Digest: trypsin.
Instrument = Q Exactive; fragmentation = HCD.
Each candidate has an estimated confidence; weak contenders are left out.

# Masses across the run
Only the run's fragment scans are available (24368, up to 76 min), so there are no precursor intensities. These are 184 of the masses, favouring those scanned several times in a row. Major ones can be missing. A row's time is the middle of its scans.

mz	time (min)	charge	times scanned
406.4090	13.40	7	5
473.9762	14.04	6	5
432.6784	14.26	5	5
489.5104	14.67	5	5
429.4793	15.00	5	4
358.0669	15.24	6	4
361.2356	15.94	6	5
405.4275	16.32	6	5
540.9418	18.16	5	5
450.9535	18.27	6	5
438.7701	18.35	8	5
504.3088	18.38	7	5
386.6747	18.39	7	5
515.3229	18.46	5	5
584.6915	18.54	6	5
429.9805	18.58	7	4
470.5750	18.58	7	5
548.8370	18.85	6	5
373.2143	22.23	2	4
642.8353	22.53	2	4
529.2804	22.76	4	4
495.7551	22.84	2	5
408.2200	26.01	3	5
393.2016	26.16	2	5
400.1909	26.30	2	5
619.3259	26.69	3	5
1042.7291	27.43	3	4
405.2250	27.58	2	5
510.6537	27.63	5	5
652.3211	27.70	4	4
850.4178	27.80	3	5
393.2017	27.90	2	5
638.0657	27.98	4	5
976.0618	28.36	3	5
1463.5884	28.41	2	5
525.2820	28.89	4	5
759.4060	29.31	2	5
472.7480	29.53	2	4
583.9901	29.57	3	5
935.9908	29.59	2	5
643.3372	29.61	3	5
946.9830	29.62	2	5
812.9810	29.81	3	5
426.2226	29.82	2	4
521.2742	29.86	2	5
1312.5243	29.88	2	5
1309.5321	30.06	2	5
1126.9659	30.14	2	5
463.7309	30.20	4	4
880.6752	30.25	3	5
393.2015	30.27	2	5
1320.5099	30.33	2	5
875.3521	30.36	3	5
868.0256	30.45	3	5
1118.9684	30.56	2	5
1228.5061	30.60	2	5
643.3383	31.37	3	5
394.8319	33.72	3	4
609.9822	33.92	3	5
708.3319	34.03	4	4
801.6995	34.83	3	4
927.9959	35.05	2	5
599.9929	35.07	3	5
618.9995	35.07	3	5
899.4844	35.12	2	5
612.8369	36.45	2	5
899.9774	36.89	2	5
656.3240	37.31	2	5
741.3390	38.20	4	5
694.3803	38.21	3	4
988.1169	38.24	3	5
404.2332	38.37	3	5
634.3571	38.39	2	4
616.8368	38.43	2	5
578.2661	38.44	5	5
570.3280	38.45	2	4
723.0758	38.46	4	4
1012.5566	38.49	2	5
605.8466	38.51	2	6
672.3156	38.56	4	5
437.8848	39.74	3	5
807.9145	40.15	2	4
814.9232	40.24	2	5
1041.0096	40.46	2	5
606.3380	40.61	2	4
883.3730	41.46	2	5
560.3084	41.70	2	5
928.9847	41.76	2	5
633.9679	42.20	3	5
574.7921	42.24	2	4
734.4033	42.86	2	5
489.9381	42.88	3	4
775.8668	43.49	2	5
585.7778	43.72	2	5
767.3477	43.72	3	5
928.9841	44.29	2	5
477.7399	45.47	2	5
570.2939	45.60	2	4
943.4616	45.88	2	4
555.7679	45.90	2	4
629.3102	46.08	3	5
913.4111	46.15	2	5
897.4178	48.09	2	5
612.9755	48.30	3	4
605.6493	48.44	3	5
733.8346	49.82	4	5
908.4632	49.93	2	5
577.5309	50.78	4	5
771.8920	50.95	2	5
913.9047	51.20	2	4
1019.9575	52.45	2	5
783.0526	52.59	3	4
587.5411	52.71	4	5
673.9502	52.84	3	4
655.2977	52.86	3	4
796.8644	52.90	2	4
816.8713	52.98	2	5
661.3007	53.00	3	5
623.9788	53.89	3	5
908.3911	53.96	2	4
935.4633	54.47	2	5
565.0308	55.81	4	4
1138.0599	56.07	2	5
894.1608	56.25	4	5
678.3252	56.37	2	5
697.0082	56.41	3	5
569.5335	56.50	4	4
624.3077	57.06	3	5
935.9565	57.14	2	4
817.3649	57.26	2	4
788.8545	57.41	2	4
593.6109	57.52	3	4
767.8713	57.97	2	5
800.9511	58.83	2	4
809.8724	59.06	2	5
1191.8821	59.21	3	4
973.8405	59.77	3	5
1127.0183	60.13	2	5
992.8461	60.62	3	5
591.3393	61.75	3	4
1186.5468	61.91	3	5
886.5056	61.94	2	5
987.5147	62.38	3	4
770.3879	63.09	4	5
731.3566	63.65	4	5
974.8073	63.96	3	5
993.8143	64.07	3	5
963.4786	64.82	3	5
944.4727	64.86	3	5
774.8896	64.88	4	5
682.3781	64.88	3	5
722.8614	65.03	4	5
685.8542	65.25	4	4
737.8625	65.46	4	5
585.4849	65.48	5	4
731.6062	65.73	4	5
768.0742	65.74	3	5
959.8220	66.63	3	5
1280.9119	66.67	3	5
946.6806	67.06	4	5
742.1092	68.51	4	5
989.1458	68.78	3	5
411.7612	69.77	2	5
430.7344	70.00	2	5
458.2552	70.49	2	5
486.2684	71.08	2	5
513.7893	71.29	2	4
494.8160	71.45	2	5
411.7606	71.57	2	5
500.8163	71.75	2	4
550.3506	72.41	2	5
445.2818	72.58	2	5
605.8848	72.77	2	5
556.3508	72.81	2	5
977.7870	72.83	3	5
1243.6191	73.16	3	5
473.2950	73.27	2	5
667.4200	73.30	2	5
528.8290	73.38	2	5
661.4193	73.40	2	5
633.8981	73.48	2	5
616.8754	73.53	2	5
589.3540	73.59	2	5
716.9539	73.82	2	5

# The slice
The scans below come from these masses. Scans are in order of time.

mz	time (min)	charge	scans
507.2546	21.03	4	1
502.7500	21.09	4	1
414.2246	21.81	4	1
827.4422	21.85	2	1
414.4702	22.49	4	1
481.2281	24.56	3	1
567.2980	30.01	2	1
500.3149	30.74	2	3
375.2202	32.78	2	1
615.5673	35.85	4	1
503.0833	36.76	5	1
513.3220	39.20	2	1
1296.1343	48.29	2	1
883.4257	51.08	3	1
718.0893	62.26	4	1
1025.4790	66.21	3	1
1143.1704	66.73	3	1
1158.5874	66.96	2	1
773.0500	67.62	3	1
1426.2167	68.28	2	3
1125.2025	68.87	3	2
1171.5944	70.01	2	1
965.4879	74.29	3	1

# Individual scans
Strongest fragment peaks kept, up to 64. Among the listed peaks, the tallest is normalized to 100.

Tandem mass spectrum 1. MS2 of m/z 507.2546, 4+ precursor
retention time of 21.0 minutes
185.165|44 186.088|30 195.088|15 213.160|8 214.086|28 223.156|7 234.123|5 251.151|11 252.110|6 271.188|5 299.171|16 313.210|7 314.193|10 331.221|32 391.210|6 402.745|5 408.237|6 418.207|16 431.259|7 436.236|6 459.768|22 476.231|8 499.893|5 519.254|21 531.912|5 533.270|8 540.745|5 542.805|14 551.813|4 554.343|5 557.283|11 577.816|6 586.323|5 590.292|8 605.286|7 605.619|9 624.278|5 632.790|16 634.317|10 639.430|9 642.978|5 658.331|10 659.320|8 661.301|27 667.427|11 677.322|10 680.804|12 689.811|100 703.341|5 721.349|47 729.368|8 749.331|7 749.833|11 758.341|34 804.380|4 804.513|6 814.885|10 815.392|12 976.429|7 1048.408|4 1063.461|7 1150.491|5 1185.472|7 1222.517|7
Peak assignments: nothing assigned
Ranked matches: unidentified

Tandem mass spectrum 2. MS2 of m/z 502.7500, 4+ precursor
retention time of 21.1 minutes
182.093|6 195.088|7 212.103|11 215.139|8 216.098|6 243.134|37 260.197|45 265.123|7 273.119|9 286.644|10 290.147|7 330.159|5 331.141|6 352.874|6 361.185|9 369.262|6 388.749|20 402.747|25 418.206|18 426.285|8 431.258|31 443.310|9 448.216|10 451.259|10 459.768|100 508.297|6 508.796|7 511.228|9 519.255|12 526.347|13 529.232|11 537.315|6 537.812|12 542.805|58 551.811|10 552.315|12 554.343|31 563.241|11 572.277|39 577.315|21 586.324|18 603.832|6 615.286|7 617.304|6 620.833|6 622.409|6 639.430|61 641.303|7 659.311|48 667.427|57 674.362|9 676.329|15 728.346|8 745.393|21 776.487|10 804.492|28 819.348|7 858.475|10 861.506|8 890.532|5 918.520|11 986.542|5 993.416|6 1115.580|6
Peak assignments: 290.147 y2 +DR; 361.185 y3 +A; 418.206 y4 +G; 572.277 y6 +AT[Dehydrated]; 286.644 y6^2+; 659.311 y7 +S; 330.159 y7^2+; 819.348 y8 +C[Carbamidomethyl]; 993.416 y10 +SS; 369.262 b3 +RVL; 426.285 b4 +G; 554.343 b5 +Q; 667.427 b6 +L; 804.492 b7 +H; 402.747 b7^2+; 861.506 b8 +G; 431.258 b8^2+; 918.520 b9 +G; 459.768 b9^2+; 508.297 b10^2+ +P; 551.811 b11^2+ +S; 273.119 y2-NH3; 641.303 y7-H2O; 537.315 b5-NH3; 451.259 b9-NH3^2+; 542.805 b11-H2O^2+; 586.324 b12-H2O^2+; 526.347 a5; 639.430 a6; 776.487 a7; 890.532 a9; 195.088 HG internal; 212.103 GGP internal; 508.796 b10^2+ iso1; 552.315 b11^2+ iso1
Ranked matches:
#1 RVLGQLHGGPSSC[Carbamidomethyl]SAT[Dehydrated]GADR [less likely, 35%]
#2 RVLGQLHGGPSSC[Carbamidomethyl]S[Dehydrated]ATGADR [less likely, 20%]
#3 none of these [about even, 45%]
Positional isomers that this scan does not fully resolve.

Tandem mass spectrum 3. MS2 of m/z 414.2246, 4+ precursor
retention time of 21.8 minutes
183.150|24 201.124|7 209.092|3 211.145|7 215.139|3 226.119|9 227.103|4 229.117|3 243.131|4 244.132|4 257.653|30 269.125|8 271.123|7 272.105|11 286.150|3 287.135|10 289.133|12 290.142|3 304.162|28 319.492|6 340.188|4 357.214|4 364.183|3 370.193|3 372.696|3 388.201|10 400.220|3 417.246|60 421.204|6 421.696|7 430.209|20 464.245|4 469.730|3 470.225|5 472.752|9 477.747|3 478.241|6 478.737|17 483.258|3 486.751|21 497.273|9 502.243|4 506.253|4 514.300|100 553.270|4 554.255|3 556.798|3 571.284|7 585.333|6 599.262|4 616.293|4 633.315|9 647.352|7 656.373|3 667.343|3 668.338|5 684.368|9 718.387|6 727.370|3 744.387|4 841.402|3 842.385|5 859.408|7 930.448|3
Peak assignments: 304.162 y2 +ER; 417.246 y3 +I; 514.300 y4 +P; 257.653 y4^2+; 585.333 y5 +A; 289.133 b2 +C[Carbamidomethyl]K; 388.201 b3 +V; 502.243 b4 +N; 616.293 b5 +N; 744.387 b6 +K; 372.696 b6^2+; 859.408 b7 +D; 430.209 b7^2+; 486.751 b8^2+ +L; 286.150 y2-H2O; 287.135 y2-NH3; 400.220 y3-NH3; 497.273 y4-NH3; 271.123 b2-H2O; 272.105 b2-NH3; 370.193 b3-H2O; 599.262 b5-NH3; 364.183 b6-NH3^2+; 841.402 b7-H2O; 842.385 b7-NH3; 421.204 b7-H2O^2+; 421.696 b7-NH3^2+; 477.747 b8-H2O^2+; 478.241 b8-NH3^2+; 667.343 b12-NH3^2+; 183.150 LP-CO internal; 201.124 DL-CO internal; 211.145 LP internal; 229.117 DL internal; 244.132 KD internal; 340.188 PIE internal; 357.214 KDL internal
Ranked matches:
#1 C[Carbamidomethyl]KVNNKDLPAPIER [almost certain, 99%]

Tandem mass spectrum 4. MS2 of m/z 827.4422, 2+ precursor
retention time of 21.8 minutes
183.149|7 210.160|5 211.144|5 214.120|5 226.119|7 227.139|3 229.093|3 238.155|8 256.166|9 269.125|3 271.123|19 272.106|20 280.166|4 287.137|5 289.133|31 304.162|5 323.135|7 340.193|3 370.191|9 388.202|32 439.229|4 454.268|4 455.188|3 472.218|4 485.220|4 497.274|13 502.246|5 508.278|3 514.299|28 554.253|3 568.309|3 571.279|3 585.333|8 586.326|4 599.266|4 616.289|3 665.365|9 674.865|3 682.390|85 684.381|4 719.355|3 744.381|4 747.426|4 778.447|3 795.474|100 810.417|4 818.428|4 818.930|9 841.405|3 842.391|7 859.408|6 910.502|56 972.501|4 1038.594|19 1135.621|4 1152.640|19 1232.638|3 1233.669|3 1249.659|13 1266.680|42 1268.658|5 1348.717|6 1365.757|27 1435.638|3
Same neutral mass as scan 3, in a different charge state and at about the same time. The peaks in common include that scan's b3, b4, b5, b6, b7, y2, y4 and y5.
Peak assignments: 304.162 y2 +ER; 514.299 y4 +PI; 585.333 y5 +A; 682.390 y6 +P; 795.474 y7 +L; 910.502 y8 +D; 1038.594 y9 +K; 1152.640 y10 +N; 1266.680 y11 +N; 1365.757 y12 +V; 747.426 y13^2+ +K; 289.133 b2 +C[Carbamidomethyl]K; 388.202 b3 +V; 502.246 b4 +N; 616.289 b5 +N; 744.381 b6 +K; 859.408 b7 +D; 972.501 b8 +L; 287.137 y2-NH3; 497.274 y4-NH3; 568.309 y5-NH3; 665.365 y6-NH3; 778.447 y7-NH3; 1135.621 y10-NH3; 1249.659 y11-NH3; 1348.717 y12-NH3; 674.865 y12-NH3^2+; 271.123 b2-H2O; 272.106 b2-NH3; 370.191 b3-H2O; 485.220 b4-NH3; 599.266 b5-NH3; 841.405 b7-H2O; 842.391 b7-NH3; 818.930 p-NH3^2+; 183.149 LP-CO internal; 211.144 LP internal; 214.120 VN internal; 229.093 NN internal; 454.268 KDLP internal; 472.218 NNKD internal; 508.278 PAPIE internal
Ranked matches:
#1 C[Carbamidomethyl]KVNNKDLPAPIER [almost certain, 99%]

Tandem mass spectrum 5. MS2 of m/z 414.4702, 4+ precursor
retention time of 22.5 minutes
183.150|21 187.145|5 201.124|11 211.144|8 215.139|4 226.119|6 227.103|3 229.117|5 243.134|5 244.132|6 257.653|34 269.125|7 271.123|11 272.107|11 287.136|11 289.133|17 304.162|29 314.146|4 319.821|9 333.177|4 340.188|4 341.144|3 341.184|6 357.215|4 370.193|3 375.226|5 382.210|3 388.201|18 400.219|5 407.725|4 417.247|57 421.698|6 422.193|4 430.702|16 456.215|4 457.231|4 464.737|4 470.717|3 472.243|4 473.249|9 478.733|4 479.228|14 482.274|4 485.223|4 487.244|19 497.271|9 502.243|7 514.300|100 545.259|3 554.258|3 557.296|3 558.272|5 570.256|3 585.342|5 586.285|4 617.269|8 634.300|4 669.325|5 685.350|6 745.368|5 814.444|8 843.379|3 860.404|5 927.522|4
Relative to scan 4, this peptide measures about 0.98 Da heavier. The peaks in common include scan 4's b2, b3, b4, y2, y4 and y5. Moved by the same mass: scan 4's b5 to 617.269, b6 to 745.368.
Peak assignments: 304.162 y2 +ER; 417.247 y3 +I; 514.300 y4 +P; 257.653 y4^2+; 585.342 y5 +A; 289.133 b2 +C[Carbamidomethyl]K; 388.201 b3 +V; 502.243 b4 +N; 617.269 b5 +N[Deamidated]; 745.368 b6 +K; 430.702 b7^2+ +D; 487.244 b8^2+ +L; 287.136 y2-NH3; 400.219 y3-NH3; 497.271 y4-NH3; 271.123 b2-H2O; 272.107 b2-NH3; 370.193 b3-H2O; 485.223 b4-NH3; 421.698 b7-H2O^2+; 478.733 b8-NH3^2+; 183.150 LP-CO internal; 201.124 DL-CO internal; 211.144 LP internal; 215.139 IE-CO internal; 229.117 DL internal; 243.134 IE internal; 340.188 PIE internal; 357.215 KDL internal; 472.243 N[Deamidated]KDL internal
Ranked matches:
#1 C[Carbamidomethyl]KVNN[Deamidated]KDLPAPIER [highly likely, 95%]
#2 C[Carbamidomethyl]KVN[Deamidated]NKDLPAPIER [less likely, 5%]
Positional isomers that this scan does not fully resolve.

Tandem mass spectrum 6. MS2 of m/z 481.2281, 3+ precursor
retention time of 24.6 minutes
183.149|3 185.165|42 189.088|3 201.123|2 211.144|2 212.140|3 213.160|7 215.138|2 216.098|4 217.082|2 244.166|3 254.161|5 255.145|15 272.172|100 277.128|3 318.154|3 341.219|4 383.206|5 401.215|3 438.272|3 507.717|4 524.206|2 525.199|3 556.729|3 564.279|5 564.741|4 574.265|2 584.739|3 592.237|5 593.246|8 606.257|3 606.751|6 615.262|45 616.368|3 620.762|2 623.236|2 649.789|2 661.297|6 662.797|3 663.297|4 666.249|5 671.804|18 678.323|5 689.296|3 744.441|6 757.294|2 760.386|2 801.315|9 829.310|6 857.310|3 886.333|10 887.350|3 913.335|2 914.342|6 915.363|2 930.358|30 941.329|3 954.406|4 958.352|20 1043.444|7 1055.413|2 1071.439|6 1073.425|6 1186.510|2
Peak assignments: 272.172 y2 +PR; 401.215 y3 +E; 564.279 y4 +Y; 678.323 y5 +N; 507.717 y8^2+ +ANE[Cation:Na]; 564.741 y9^2+ +N; 615.262 y10^2+ +T; 671.804 y11^2+ +I; 213.160 b2 +VI; 254.161 y2-H2O; 255.145 y2-NH3; 383.206 y3-H2O; 661.297 y5-NH3; 606.257 y10-H2O^2+; 606.751 y10-NH3^2+; 662.797 y11-H2O^2+; 663.297 y11-NH3^2+; 185.165 a2; 215.138 IT internal; 216.098 TN internal
Ranked matches:
#1 VITNANENYEPR with a sodium ion in place of a proton (+21.982 Da); the site is not settled [highly likely, 90%]

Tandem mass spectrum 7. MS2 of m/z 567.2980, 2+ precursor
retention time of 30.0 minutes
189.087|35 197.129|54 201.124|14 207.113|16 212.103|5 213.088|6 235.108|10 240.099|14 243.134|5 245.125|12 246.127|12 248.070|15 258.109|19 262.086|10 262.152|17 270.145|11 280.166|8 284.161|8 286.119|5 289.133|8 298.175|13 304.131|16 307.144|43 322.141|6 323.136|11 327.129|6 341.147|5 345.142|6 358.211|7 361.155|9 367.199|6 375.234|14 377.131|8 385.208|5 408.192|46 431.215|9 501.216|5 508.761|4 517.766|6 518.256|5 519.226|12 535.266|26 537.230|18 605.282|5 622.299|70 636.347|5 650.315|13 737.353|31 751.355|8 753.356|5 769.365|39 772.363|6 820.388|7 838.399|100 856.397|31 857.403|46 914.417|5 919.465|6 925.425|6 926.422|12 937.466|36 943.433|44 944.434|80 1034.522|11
Peak assignments: 307.144 y2 +C[Carbamidomethyl]K; 408.192 y3 +T; 537.230 y4 +E; 650.315 y5 +L; 737.353 y6 +S; 838.399 y7 +T; 937.466 y8 +V; 1034.522 y9 +P; 517.766 y9^2+; 197.129 b2 +VP; 289.133 y2-H2O; 519.226 y4-H2O; 820.388 y7-H2O; 919.465 y8-H2O; 508.761 y9-H2O^2+; 280.166 PVT-H2O internal; 298.175 PVT internal; 385.208 PVTS internal; 431.215 TSLE internal
Ranked matches:
#1 VPVTSLETC[Carbamidomethyl]K [almost certain, 99%]
Probable co-eluting peptide: STSSFSC[Carbamidomethyl]LSR [z=2] - 189.087 b2; 262.152 y2; 375.234 y3; 535.266 y4; 622.299 y5; 769.365 y6; 856.397 y7; 943.433 y8

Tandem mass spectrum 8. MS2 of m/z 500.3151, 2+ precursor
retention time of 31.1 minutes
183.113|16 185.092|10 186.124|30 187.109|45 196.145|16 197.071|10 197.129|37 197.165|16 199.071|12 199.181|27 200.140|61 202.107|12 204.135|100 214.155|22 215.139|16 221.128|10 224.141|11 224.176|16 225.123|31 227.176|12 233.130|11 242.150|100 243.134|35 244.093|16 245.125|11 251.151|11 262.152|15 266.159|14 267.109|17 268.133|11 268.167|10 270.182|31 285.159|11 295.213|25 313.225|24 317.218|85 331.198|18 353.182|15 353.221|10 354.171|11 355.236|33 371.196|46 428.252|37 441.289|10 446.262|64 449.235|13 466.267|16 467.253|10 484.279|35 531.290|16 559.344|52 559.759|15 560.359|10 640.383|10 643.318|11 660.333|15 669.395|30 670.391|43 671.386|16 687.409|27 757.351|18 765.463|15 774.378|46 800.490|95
Peak assignments: 204.135 y2 +GK; 317.218 y3 +L; 446.262 y4 +E; 559.344 y5 +I; 687.409 y6 +Q; 800.490 y7 +L; 200.140 b2 +AK; 313.225 b3 +L; 441.289 b4 +Q; 186.124 y2-H2O; 187.109 y2-NH3; 428.252 y4-H2O; 669.395 y6-H2O; 183.113 b2-NH3; 295.213 b3-H2O; 214.155 LQ-CO internal; 215.139 IE-CO internal; 225.123 IE-H2O internal; 242.150 LQ internal; 243.134 IE internal; 353.182 QIE-H2O internal; 355.236 LQI internal; 371.196 QIE internal; 484.279 LQIE internal
Ranked matches:
#1 AKLQIELGK [almost certain, 99%]

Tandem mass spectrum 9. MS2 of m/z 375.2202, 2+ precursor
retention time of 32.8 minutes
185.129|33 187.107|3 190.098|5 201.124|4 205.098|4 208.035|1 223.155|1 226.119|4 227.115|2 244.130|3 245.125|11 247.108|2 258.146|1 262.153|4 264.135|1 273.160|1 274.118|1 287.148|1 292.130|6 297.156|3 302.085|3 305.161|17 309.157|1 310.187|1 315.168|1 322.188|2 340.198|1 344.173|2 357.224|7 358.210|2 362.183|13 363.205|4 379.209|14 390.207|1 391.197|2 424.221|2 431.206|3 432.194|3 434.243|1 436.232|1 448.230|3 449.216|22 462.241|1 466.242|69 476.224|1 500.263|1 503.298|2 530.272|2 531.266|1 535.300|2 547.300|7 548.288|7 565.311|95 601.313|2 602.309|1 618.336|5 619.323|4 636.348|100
Peak assignments: 322.188 y2 +FR; 379.209 y3 +G; 466.242 y4 +S; 565.311 y5 +V; 636.348 y6 +A; 185.129 b2 +IA; 305.161 y2-NH3; 362.183 y3-NH3; 448.230 y4-H2O; 449.216 y4-NH3; 547.300 y5-H2O; 548.288 y5-NH3; 618.336 y6-H2O; 619.323 y6-NH3; 187.107 VS internal; 205.098 GF internal; 226.119 VSG-H2O internal; 244.130 VSG internal; 258.146 AVS internal; 274.118 SGF-H2O internal; 292.130 SGF internal; 315.168 AVSG internal; 391.197 VSGF internal
Ranked matches:
#1 IAVSGFR [almost certain, 99%]

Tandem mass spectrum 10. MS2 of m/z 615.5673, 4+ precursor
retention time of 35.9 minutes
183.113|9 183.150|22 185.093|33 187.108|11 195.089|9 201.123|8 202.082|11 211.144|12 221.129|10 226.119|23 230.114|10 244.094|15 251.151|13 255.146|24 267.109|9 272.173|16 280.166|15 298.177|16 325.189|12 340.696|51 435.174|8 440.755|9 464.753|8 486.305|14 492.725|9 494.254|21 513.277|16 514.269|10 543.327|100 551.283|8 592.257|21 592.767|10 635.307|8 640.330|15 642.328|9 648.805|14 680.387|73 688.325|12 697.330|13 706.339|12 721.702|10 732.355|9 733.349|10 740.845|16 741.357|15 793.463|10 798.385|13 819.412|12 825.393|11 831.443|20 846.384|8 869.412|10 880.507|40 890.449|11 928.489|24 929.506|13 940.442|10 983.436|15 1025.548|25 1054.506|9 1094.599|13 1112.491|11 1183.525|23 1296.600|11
Peak assignments: 272.173 y2 +PR; 486.305 y4 +TL; 543.327 y5 +G; 680.387 y6 +H; 340.696 y6^2+; 793.463 y7 +I; 880.507 y8 +S; 440.755 y8^2+; 1094.599 y10 +DV; 185.093 b2 +SP; 298.177 b3 +L; 740.845 b13^2+; 255.146 y2-NH3; 280.166 b3-H2O; 183.113 SI-H2O internal; 183.150 PL-CO internal; 187.108 VS internal; 195.089 HG internal; 201.123 SI internal; 211.144 PL internal; 244.094 QD internal; 251.151 IH internal; 267.109 EH internal
Ranked matches:
#1 SPLAEHRPDAYQDVSIHGTLPR [almost certain, 99%]

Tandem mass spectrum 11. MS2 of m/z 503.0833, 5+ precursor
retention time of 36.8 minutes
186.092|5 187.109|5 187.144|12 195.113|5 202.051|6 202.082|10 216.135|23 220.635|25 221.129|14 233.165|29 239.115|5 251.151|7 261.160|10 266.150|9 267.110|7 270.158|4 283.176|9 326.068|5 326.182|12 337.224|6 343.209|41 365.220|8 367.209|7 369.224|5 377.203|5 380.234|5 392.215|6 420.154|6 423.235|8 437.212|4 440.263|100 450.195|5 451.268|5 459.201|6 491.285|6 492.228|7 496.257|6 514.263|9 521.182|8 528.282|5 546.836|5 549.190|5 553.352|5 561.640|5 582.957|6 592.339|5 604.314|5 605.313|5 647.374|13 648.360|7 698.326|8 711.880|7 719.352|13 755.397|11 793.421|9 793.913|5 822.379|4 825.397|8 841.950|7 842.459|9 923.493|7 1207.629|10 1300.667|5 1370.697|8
Peak assignments: 343.209 y3 +PAR; 440.263 y4 +P; 220.635 y4^2+; 553.352 y5 +L; 261.160 b2 +FI; 841.950 b15^2+; 561.640 b15^3+; 923.493 b16^2+ +Y; 326.182 y3-NH3; 423.235 y4-NH3; 233.165 a2; 266.150 PPA internal; 365.220 PPAV internal; 528.282 PPAVY internal; 842.459 b15^2+ iso1
Ranked matches:
#1 FISKPN[Deamidated]EVHKHPPAVYLLPPAR [more likely than not, 70%]
#2 none of these [less likely, 30%]

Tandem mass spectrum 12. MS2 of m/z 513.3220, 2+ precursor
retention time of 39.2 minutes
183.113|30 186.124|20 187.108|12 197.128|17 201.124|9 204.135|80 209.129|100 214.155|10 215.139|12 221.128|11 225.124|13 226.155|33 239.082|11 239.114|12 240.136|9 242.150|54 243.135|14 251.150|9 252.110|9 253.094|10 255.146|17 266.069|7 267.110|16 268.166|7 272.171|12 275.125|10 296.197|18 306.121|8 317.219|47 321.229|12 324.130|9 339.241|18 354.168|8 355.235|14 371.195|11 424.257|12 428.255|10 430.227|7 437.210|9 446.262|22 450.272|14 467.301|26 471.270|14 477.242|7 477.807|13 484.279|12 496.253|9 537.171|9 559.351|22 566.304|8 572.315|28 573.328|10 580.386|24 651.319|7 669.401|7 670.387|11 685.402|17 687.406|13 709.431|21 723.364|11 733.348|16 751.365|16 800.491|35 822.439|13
Relative to scan 8, this peptide measures about 26.01 Da heavier. Shared peaks include scan 8's y2, y3, y4, y5, y6 and y7. Shifted by that mass: scan 8's b2 to 226.155, b3 to 339.241, b4 to 467.301.
Peak assignments: 204.135 y2 +GK; 317.219 y3 +L; 446.262 y4 +E; 559.351 y5 +I; 687.406 y6 +Q; 800.491 y7 +L; 226.155 b2 +[Delta:H(2)C(2)]-AK; 339.241 b3 +L; 467.301 b4 +Q; 580.386 b5 +I; 709.431 b6 +E; 186.124 y2-H2O; 187.108 y2-NH3; 428.255 y4-H2O; 669.401 y6-H2O; 670.387 y6-NH3; 209.129 b2-NH3; 321.229 b3-H2O; 450.272 b4-NH3; 214.155 LQ-CO internal; 215.139 IE-CO internal; 225.124 IE-H2O internal; 242.150 LQ internal; 243.135 IE internal; 355.235 LQI internal; 371.195 QIE internal; 484.279 LQIE internal
Ranked matches:
#1 [Delta:H(2)C(2)]-AKLQIELGK [highly likely, 90%]

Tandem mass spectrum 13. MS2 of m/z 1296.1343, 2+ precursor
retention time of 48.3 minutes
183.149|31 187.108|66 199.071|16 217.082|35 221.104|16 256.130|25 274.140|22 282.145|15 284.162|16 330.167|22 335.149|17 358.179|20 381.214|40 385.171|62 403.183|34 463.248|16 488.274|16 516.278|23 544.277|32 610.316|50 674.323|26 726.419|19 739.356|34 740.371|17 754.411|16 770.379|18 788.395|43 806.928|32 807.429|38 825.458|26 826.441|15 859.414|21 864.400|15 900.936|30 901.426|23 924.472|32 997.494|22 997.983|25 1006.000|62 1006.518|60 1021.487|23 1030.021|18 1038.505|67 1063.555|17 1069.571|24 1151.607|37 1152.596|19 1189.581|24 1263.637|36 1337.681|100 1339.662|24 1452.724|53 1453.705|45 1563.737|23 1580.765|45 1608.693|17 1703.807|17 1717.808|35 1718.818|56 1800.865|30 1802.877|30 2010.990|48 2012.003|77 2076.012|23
Peak assignments: 335.149 y2 +C[Carbamidomethyl]R; 463.248 y3 +K; 610.316 y4 +F; 739.356 y5 +E; 924.472 y7 +GK; 1038.505 y8 +N; 1151.607 y9 +L; 1337.681 y10 +W; 1452.724 y11 +D; 1580.765 y12 +Q; 1717.808 y13 +H; 859.414 y13^2+; 187.108 b2 +SV; 274.140 b3 +S; 403.183 b4 +E; 1021.487 y8-NH3; 1563.737 y12-NH3; 1800.865 y14-CH4SO; 2010.990 y16-CH4SO; 256.130 b3-H2O; 385.171 b4-H2O; 1189.581 b11-CH4SO; 1263.637 p-CH4SO^2+; 330.167 SEL internal; 358.179 PIM[Oxidation] internal; 1718.818 y13 iso1; 2012.003 y16-CH4SO iso1
Ranked matches:
#1 SVSELPIM[Oxidation]HQDWLNGKEFKC[Carbamidomethyl]R as its M+1 isotope [highly likely, 90%]
#2 SVSELP[Oxidation]IMHQDWLNGKEFKC[Carbamidomethyl]R as its M+1 isotope [less likely, 5%]
Positional isomers that this scan does not fully resolve.

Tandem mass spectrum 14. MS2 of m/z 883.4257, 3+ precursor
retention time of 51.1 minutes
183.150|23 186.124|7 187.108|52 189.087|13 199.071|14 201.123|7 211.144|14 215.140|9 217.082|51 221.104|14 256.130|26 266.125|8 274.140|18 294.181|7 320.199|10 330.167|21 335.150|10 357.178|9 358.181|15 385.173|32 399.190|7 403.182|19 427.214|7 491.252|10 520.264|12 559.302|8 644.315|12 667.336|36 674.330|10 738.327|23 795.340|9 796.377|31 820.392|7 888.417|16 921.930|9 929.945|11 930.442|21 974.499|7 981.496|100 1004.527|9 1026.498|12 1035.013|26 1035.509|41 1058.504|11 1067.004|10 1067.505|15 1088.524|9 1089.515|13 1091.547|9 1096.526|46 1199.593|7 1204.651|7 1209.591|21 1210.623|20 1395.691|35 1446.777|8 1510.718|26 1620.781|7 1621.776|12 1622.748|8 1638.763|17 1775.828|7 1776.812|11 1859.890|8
Peak assignments: 335.150 y2 +C[Carbamidomethyl]R; 399.190 y5^2+ +EFK[Carboxymethyl]; 1096.526 y8 +NGK; 1209.591 y9 +L; 1395.691 y10 +W; 1510.718 y11 +D; 1638.763 y12 +Q; 1775.828 y13 +H; 888.417 y13^2+; 1067.004 y16^2+ +PIM[Oxidation]; 187.108 b2 +SV; 274.140 b3 +S; 403.182 b4 +E; 1620.781 y12-H2O; 1058.504 y16-NH3^2+; 256.130 b3-H2O; 385.173 b4-H2O; 330.167 SEL internal; 358.181 PIM[Oxidation] internal; 738.327 PIM[Oxidation]HQD internal; 1067.505 y16^2+ iso1; 1621.776 y12-H2O iso1
Ranked matches:
#1 SVSELPIM[Oxidation]HQDWLNGKEFK[Carboxymethyl]C[Carbamidomethyl]R [about even, 40%]
#2 SVSELPIM[Oxidation]HQDWLNGK[Carboxymethyl]EFKC[Carbamidomethyl]R [less likely, 30%]
#3 none of these [less likely, 30%]
Positional isomers that this scan does not fully resolve.

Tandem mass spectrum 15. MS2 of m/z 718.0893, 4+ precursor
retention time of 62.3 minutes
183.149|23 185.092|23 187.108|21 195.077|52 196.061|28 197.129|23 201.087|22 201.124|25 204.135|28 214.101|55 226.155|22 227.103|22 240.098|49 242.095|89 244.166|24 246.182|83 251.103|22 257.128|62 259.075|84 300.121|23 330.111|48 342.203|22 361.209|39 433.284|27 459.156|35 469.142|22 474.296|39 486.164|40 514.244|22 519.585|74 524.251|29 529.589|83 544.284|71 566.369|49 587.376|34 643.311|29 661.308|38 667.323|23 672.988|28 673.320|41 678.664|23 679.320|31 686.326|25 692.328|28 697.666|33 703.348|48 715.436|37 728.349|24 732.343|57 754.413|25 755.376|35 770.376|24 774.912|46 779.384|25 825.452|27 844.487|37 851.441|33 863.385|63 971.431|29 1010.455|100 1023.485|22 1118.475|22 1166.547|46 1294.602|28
Peak assignments: 246.182 y2 +VK; 361.209 y3 +D; 474.296 y4 +L; 587.376 y5 +L; 715.436 y6 +Q; 844.487 y7 +E; 259.075 b2-H2O; 330.111 b3-H2O; 459.156 b4-H2O; 728.349 b6-H2O; 971.431 b8-H2O; 1118.475 b9-H2O; 342.203 LLD internal
Ranked matches:
#1 EM[Oxidation]AEIRDQM[Oxidation]QQQLNDYEQLLDVK [highly likely, 90%]

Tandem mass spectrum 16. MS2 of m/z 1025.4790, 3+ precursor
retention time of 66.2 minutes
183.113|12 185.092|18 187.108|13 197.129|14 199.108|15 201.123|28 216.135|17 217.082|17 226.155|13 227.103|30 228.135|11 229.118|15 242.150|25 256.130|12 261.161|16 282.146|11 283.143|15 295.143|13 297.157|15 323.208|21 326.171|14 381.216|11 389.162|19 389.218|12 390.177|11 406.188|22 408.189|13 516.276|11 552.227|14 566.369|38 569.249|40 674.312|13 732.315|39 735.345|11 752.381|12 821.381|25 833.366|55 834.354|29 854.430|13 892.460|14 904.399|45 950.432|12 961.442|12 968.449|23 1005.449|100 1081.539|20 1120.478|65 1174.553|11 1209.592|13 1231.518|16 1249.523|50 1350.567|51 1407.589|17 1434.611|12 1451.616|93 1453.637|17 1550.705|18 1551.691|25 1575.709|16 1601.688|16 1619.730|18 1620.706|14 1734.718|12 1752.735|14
Peak assignments: 406.188 y3 +C[Carbamidomethyl]AR; 569.249 y4 +Y; 732.315 y5 +Y; 833.366 y6 +T; 904.399 y7 +A; 1005.449 y8 +T; 1120.478 y9 +D; 1249.523 y10 +E; 1350.567 y11 +T; 1451.616 y12 +T; 217.082 b2 +DT; 674.312 b6; 821.381 b7 +F; 968.449 b8 +F; 1081.539 b9 +L; 1209.592 b10 +Q; 389.162 y3-NH3; 552.227 y4-NH3; 1231.518 y10-H2O; 1734.718 y15-NH3; 950.432 b8-H2O; 183.113 VT-H2O internal; 187.108 SV internal; 201.123 VT internal; 216.135 SK internal; 228.135 LN internal; 242.150 LQ internal; 261.161 FL internal; 295.143 FF internal; 389.218 FLQ internal; 390.177 NQF internal
Ranked matches:
#1 DTSKNQFFLQLNSVTTEDTATYYC[Carbamidomethyl]AR as its M+1 isotope [highly likely, 90%]

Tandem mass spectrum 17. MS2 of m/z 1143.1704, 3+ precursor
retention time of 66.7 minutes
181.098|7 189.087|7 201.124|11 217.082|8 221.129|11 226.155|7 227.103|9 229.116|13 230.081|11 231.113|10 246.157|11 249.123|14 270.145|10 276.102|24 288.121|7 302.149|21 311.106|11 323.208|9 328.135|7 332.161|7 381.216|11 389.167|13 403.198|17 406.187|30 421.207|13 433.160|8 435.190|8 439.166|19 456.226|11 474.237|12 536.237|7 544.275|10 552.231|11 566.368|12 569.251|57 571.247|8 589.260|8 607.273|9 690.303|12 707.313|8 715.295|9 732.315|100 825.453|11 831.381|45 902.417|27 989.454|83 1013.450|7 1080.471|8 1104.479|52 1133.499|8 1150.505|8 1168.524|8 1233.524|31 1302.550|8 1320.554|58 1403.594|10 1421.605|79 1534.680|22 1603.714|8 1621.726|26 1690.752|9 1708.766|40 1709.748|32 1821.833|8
Peak assignments: 246.157 y2 +AR; 406.187 y3 +C[Carbamidomethyl]; 569.251 y4 +Y; 732.315 y5 +Y; 831.381 y6 +V; 902.417 y7 +A; 989.454 y8 +S; 1104.479 y9 +D; 1233.524 y10 +E; 1320.554 y11 +S; 1421.605 y12 +T; 1534.680 y13 +L; 1621.726 y14 +S; 1708.766 y15 +S; 1821.833 y16 +L; 421.207 b4; 607.273 b6 +AD; 1168.524 b12; 715.295 y5-NH3; 1302.550 y11-H2O; 1403.594 y12-H2O; 1603.714 y14-H2O; 1690.752 y15-H2O; 302.149 b3-H2O; 403.198 b4-H2O; 474.237 b5-H2O; 589.260 b6-H2O; 690.303 b7-H2O; 1150.505 b12-H2O; 189.087 TS internal; 201.124 LS internal; 217.082 DT internal; 221.129 TF-CO internal; 231.113 TF-H2O internal; 249.123 TF internal; 276.102 M[Oxidation]Q internal; 288.121 TAD internal; 311.106 YM[Oxidation] internal; 389.167 TADT internal; 433.160 TSED internal; 435.190 FTAD internal; 439.166 YM[Oxidation]Q internal
Ranked matches:
#1 ATFTADTSSNTAYM[Oxidation]QLSSLTSEDSAVYYC[Carbamidomethyl]AR [almost certain, 99%]

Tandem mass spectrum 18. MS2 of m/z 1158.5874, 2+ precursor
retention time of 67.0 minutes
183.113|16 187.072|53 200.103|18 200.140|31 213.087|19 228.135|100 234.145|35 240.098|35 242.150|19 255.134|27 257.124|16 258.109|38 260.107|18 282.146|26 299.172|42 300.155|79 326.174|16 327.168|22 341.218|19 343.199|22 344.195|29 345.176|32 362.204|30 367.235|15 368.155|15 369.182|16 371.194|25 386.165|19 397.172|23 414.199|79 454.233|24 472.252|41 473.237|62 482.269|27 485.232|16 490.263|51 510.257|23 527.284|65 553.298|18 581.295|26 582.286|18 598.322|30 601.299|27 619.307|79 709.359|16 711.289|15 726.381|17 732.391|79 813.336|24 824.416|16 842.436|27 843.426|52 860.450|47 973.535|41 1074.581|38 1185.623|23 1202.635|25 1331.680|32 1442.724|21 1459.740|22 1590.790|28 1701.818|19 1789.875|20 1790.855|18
Peak assignments: 234.145 y2 +SK; 362.204 y3 +Q; 490.263 y4 +Q; 619.307 y5 +E; 732.391 y6 +L; 860.450 y7 +Q; 973.535 y8 +L; 1074.581 y9 +T; 1202.635 y10 +Q; 1331.680 y11 +E; 1459.740 y12 +Q; 1590.790 y13 +M; 1789.875 y15 +AQ; 187.072 b2 +DA; 300.155 b3 +L; 414.199 b4 +N; 527.284 b5 +L; 598.322 b6 +A; 726.381 b7 +Q; 344.195 y3-H2O; 345.176 y3-NH3; 472.252 y4-H2O; 473.237 y4-NH3; 601.299 y5-H2O; 842.436 y7-H2O; 843.426 y7-NH3; 1185.623 y10-NH3; 1442.724 y12-NH3; 1701.818 y14-NH3; 282.146 b3-H2O; 397.172 b4-NH3; 510.257 b5-NH3; 581.295 b6-NH3; 709.359 b7-NH3; 200.103 AQ internal; 200.140 LN-CO internal; 228.135 LN internal; 240.098 QE-H2O internal; 242.150 LQ internal; 257.124 QQ internal; 258.109 QE internal; 260.107 QM internal; 299.172 ALN internal; 341.218 LNL internal; 343.199 QTL internal; 371.194 QLE internal
Ranked matches:
#1 DALNLAQMQEQTLQLEQQSK [highly likely, 90%]

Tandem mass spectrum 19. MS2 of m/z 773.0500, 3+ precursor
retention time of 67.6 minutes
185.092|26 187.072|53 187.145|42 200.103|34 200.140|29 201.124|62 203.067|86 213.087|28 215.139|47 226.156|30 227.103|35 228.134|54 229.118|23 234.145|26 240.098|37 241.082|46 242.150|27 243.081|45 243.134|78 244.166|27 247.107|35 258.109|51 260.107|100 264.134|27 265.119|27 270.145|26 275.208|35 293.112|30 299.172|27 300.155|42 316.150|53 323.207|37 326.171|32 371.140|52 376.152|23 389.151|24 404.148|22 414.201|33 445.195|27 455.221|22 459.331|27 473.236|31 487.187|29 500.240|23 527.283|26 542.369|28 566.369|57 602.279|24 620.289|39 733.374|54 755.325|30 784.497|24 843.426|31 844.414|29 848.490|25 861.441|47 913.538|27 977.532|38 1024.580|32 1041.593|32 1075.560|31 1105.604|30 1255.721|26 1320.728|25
Peak assignments: 234.145 y2 +SK; 620.289 y5 +EQ[Deamidated]Q; 733.374 y6 +L; 861.441 y7 +Q; 1075.560 y9 +TL; 187.072 b2 +DA; 300.155 b3 +L; 414.201 b4 +N; 527.283 b5 +L; 473.236 y4-H2O; 602.279 y5-H2O; 843.426 y7-H2O; 844.414 y7-NH3; 299.172 ALN internal; 371.140 MQE-H2O internal; 389.151 MQE internal
Ranked matches:
#1 DALNLAQMQEQTLQLEQ[Deamidated]QSK [about even, 45%]
#2 DALNLAQMQEQTLQLEQQ[Deamidated]SK [about even, 40%]
Positional isomers that this scan does not fully resolve.

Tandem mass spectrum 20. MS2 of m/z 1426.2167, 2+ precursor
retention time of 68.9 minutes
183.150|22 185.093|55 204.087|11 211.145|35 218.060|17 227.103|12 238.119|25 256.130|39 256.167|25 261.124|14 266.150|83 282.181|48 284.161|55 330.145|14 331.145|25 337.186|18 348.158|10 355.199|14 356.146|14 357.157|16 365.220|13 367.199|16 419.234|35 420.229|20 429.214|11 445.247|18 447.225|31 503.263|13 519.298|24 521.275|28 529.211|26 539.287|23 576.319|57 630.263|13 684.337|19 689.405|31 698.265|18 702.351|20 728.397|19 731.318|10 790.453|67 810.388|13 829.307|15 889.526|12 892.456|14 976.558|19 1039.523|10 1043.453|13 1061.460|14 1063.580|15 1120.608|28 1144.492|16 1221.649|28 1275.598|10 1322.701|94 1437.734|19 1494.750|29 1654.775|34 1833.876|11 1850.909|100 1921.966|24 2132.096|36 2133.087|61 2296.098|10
Peak assignments: 519.298 y4; 576.319 y5 +G; 689.405 y6 +L; 790.453 y7 +T; 889.526 y8 +V; 976.558 y9 +S; 1063.580 y10 +S; 1120.608 y11 +G; 1221.649 y12 +T; 1322.701 y13 +T; 1437.734 y14 +D; 1494.750 y15 +G; 1654.775 y16 +C[Carbamidomethyl]; 1850.909 y18 +PV; 1921.966 y19 +A; 2132.096 y21 +PL; 1833.876 y18-NH3; 185.093 b2-H2O; 256.130 b3-H2O; 539.287 b6-H2O; 702.351 b7-H2O; 183.150 PL-CO internal; 211.145 PL internal; 218.060 C[Carbamidomethyl]G internal; 261.124 YP internal; 266.150 PSV-H2O internal; 282.181 PLA internal; 284.161 PSV internal; 331.145 LGC[Carbamidomethyl] internal; 355.199 APSV internal; 445.247 YPLA internal; 447.225 PSVY internal; 529.211 PVC[Carbamidomethyl]GD internal; 630.263 PVC[Carbamidomethyl]GDT internal; 2133.087 y21 iso1
Ranked matches:
#1 TTAPSVYPLAPVC[Carbamidomethyl]GDTTGSSVTLGC[Carbamidomethyl]LVK [almost certain, 99%]

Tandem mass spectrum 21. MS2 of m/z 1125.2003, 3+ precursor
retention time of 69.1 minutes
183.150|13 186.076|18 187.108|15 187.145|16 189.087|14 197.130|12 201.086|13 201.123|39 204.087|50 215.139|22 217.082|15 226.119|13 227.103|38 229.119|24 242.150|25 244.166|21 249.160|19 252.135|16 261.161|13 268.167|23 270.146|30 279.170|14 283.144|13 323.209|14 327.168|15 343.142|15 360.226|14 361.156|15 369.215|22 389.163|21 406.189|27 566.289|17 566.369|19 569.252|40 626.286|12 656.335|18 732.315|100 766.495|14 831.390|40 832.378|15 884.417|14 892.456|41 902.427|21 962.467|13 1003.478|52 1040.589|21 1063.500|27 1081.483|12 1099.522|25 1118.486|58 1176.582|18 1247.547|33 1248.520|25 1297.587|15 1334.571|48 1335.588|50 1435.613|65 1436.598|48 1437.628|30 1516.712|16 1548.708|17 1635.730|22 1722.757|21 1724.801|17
Peak assignments: 406.189 y3 +C[Carbamidomethyl]AR; 569.252 y4 +Y; 732.315 y5 +Y; 831.390 y6 +V; 902.427 y7 +A; 1003.478 y8 +T; 1118.486 y9 +D; 1247.547 y10 +E; 1334.571 y11 +S; 1435.613 y12 +T; 1548.708 y13 +L; 1635.730 y14 +S; 1722.757 y15 +S; 1063.500 b11; 1297.587 b13 +AY; 389.163 y3-NH3; 268.167 b3-H2O; 369.215 b4-H2O; 656.335 b7-H2O; 187.145 TI-CO internal; 189.087 TS internal; 197.130 TI-H2O internal; 201.123 LS internal; 215.139 TI internal; 217.082 DT internal; 242.150 LQ internal
Ranked matches:
#1 ATITADTSSNTAYLQLSSLTSEDTAVYYC[Carbamidomethyl]AR [almost certain, 99%]

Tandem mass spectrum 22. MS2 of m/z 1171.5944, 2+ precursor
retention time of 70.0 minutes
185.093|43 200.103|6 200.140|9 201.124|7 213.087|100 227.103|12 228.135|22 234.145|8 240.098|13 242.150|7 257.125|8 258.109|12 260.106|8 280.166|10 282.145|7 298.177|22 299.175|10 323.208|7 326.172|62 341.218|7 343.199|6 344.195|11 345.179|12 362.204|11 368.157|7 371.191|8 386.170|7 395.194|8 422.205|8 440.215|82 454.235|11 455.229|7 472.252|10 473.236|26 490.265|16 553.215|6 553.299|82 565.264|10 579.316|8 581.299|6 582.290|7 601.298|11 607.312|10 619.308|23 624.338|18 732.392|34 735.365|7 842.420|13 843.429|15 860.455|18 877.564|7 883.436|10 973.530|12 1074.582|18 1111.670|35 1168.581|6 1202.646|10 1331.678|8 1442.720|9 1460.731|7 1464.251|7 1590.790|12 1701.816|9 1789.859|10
Compared with scan 18, the neutral mass is about 26.01 Da heavier. The peaks in common include that scan's y5, y6, y7, y8, y9, y10, y11 and y13. Shifted by that mass: scan 18's b2 to 213.087, b3 to 326.172, b4 to 440.215, b5 to 553.299, b6 to 624.338.
Peak assignments: 234.145 y2 +SK; 362.204 y3 +Q; 490.265 y4 +Q; 619.308 y5 +E; 732.392 y6 +L; 860.455 y7 +Q; 973.530 y8 +L; 1074.582 y9 +T; 1202.646 y10 +Q; 1331.678 y11 +E; 1590.790 y13 +MQ; 213.087 b2 +[Delta:H(2)C(2)]-DA; 326.172 b3 +L; 440.215 b4 +N; 553.299 b5 +L; 624.338 b6 +A; 883.436 b8 +QM; 344.195 y3-H2O; 345.179 y3-NH3; 472.252 y4-H2O; 473.236 y4-NH3; 601.298 y5-H2O; 843.429 y7-NH3; 1442.720 y12-NH3; 1701.816 y14-NH3; 422.205 b4-H2O; 607.312 b6-NH3; 735.365 b7-NH3; 185.093 a2; 298.177 a3; 200.103 AQ internal; 200.140 LN-CO internal; 228.135 LN internal; 240.098 QE-H2O internal; 242.150 LQ internal; 257.125 QQ internal; 258.109 QE internal; 260.106 QM internal; 299.175 ALN internal; 341.218 LNL internal; 343.199 QTL internal; 368.157 QEQ-H2O internal; 371.191 QLE internal; 386.170 QEQ internal
Ranked matches:
#1 [Delta:H(2)C(2)]-DALNLAQMQEQTLQLEQQSK [highly likely, 90%]

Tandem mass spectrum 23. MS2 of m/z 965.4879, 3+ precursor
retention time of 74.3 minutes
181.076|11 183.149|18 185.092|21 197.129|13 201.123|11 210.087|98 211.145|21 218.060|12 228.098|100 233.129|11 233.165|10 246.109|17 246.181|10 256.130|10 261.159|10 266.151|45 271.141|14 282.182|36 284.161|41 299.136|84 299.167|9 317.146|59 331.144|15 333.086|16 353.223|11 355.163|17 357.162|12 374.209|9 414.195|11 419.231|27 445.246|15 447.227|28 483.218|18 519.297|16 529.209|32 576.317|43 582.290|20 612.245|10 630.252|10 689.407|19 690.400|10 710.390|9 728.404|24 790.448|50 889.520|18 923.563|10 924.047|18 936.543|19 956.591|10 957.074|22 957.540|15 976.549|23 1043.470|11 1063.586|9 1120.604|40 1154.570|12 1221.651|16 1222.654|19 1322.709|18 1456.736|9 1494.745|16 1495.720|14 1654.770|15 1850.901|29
Against scan 20, this peptide measures about 43.02 Da heavier. The peaks in common include that scan's y9, y10, y11, y12, y13, y15, y16 and y18.
Peak assignments: 246.181 y2 +VK; 519.297 y4 +C[Carbamidomethyl]L; 576.317 y5 +G; 689.407 y6 +L; 790.448 y7 +T; 889.520 y8 +V; 976.549 y9 +S; 1063.586 y10 +S; 1120.604 y11 +G; 1221.651 y12 +T; 1322.709 y13 +T; 1494.745 y15 +GD; 1654.770 y16 +C[Carbamidomethyl]; 1850.901 y18 +PV; 246.109 b2 +[Carbamyl]-TT; 317.146 b3 +A; 414.195 b4 +P; 228.098 b2-H2O; 299.136 b3-H2O; 483.218 b5-H2O; 582.290 b6-H2O; 1222.654 b12-H2O; 183.149 PL-CO internal; 185.092 PS internal; 197.129 PV internal; 201.123 VT internal; 211.145 PL internal; 218.060 C[Carbamidomethyl]G internal; 256.130 APS internal; 266.151 PSV-H2O internal; 282.182 PLA internal; 284.161 PSV internal; 331.144 LGC[Carbamidomethyl] internal; 333.086 C[Carbamidomethyl]GD internal; 357.162 PVC[Carbamidomethyl] internal; 374.209 YPL internal; 445.246 YPLA internal; 447.227 PSVY internal; 529.209 PVC[Carbamidomethyl]GD internal; 630.252 PVC[Carbamidomethyl]GDT internal
Ranked matches:
#1 [Carbamyl]-TTAPSVYPLAPVC[Carbamidomethyl]GDTTGSSVTLGC[Carbamidomethyl]LVK [highly likely, 90%]

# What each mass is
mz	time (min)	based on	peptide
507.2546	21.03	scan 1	unknown
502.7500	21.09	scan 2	RVLGQLHGGPSSC[Carbamidomethyl]SAT[Dehydrated]GADR (only a guess)
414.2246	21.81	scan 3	C[Carbamidomethyl]KVNNKDLPAPIER
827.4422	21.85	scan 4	C[Carbamidomethyl]KVNNKDLPAPIER
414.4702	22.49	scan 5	C[Carbamidomethyl]KVNN[Deamidated]KDLPAPIER (site uncertain)
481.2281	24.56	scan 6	VITNANENYEPR, carrying a sodium ion in place of a proton (+21.982 Da) at an undetermined site
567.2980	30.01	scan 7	VPVTSLETC[Carbamidomethyl]K
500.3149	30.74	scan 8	AKLQIELGK
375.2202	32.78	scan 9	IAVSGFR
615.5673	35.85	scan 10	SPLAEHRPDAYQDVSIHGTLPR
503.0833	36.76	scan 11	FISKPN[Deamidated]EVHKHPPAVYLLPPAR (uncertain)
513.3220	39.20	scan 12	[Delta:H(2)C(2)]-AKLQIELGK
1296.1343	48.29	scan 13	SVSELPIM[Oxidation]HQDWLNGKEFKC[Carbamidomethyl]R as its M+1 isotope (site uncertain)
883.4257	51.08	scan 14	SVSELPIM[Oxidation]HQDWLNGKEFK[Carboxymethyl]C[Carbamidomethyl]R (only a guess)
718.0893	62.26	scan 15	EM[Oxidation]AEIRDQM[Oxidation]QQQLNDYEQLLDVK
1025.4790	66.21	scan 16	DTSKNQFFLQLNSVTTEDTATYYC[Carbamidomethyl]AR as its M+1 isotope
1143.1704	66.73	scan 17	ATFTADTSSNTAYM[Oxidation]QLSSLTSEDSAVYYC[Carbamidomethyl]AR
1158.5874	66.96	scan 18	DALNLAQMQEQTLQLEQQSK
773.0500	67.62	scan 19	DALNLAQMQEQTLQLEQ[Deamidated]QSK (site uncertain)
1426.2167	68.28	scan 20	TTAPSVYPLAPVC[Carbamidomethyl]GDTTGSSVTLGC[Carbamidomethyl]LVK
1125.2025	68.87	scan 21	ATITADTSSNTAYLQLSSLTSEDTAVYYC[Carbamidomethyl]AR
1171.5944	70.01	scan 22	[Delta:H(2)C(2)]-DALNLAQMQEQTLQLEQQSK
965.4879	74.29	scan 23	[Carbamyl]-TTAPSVYPLAPVC[Carbamidomethyl]GDTTGSSVTLGC[Carbamidomethyl]LVK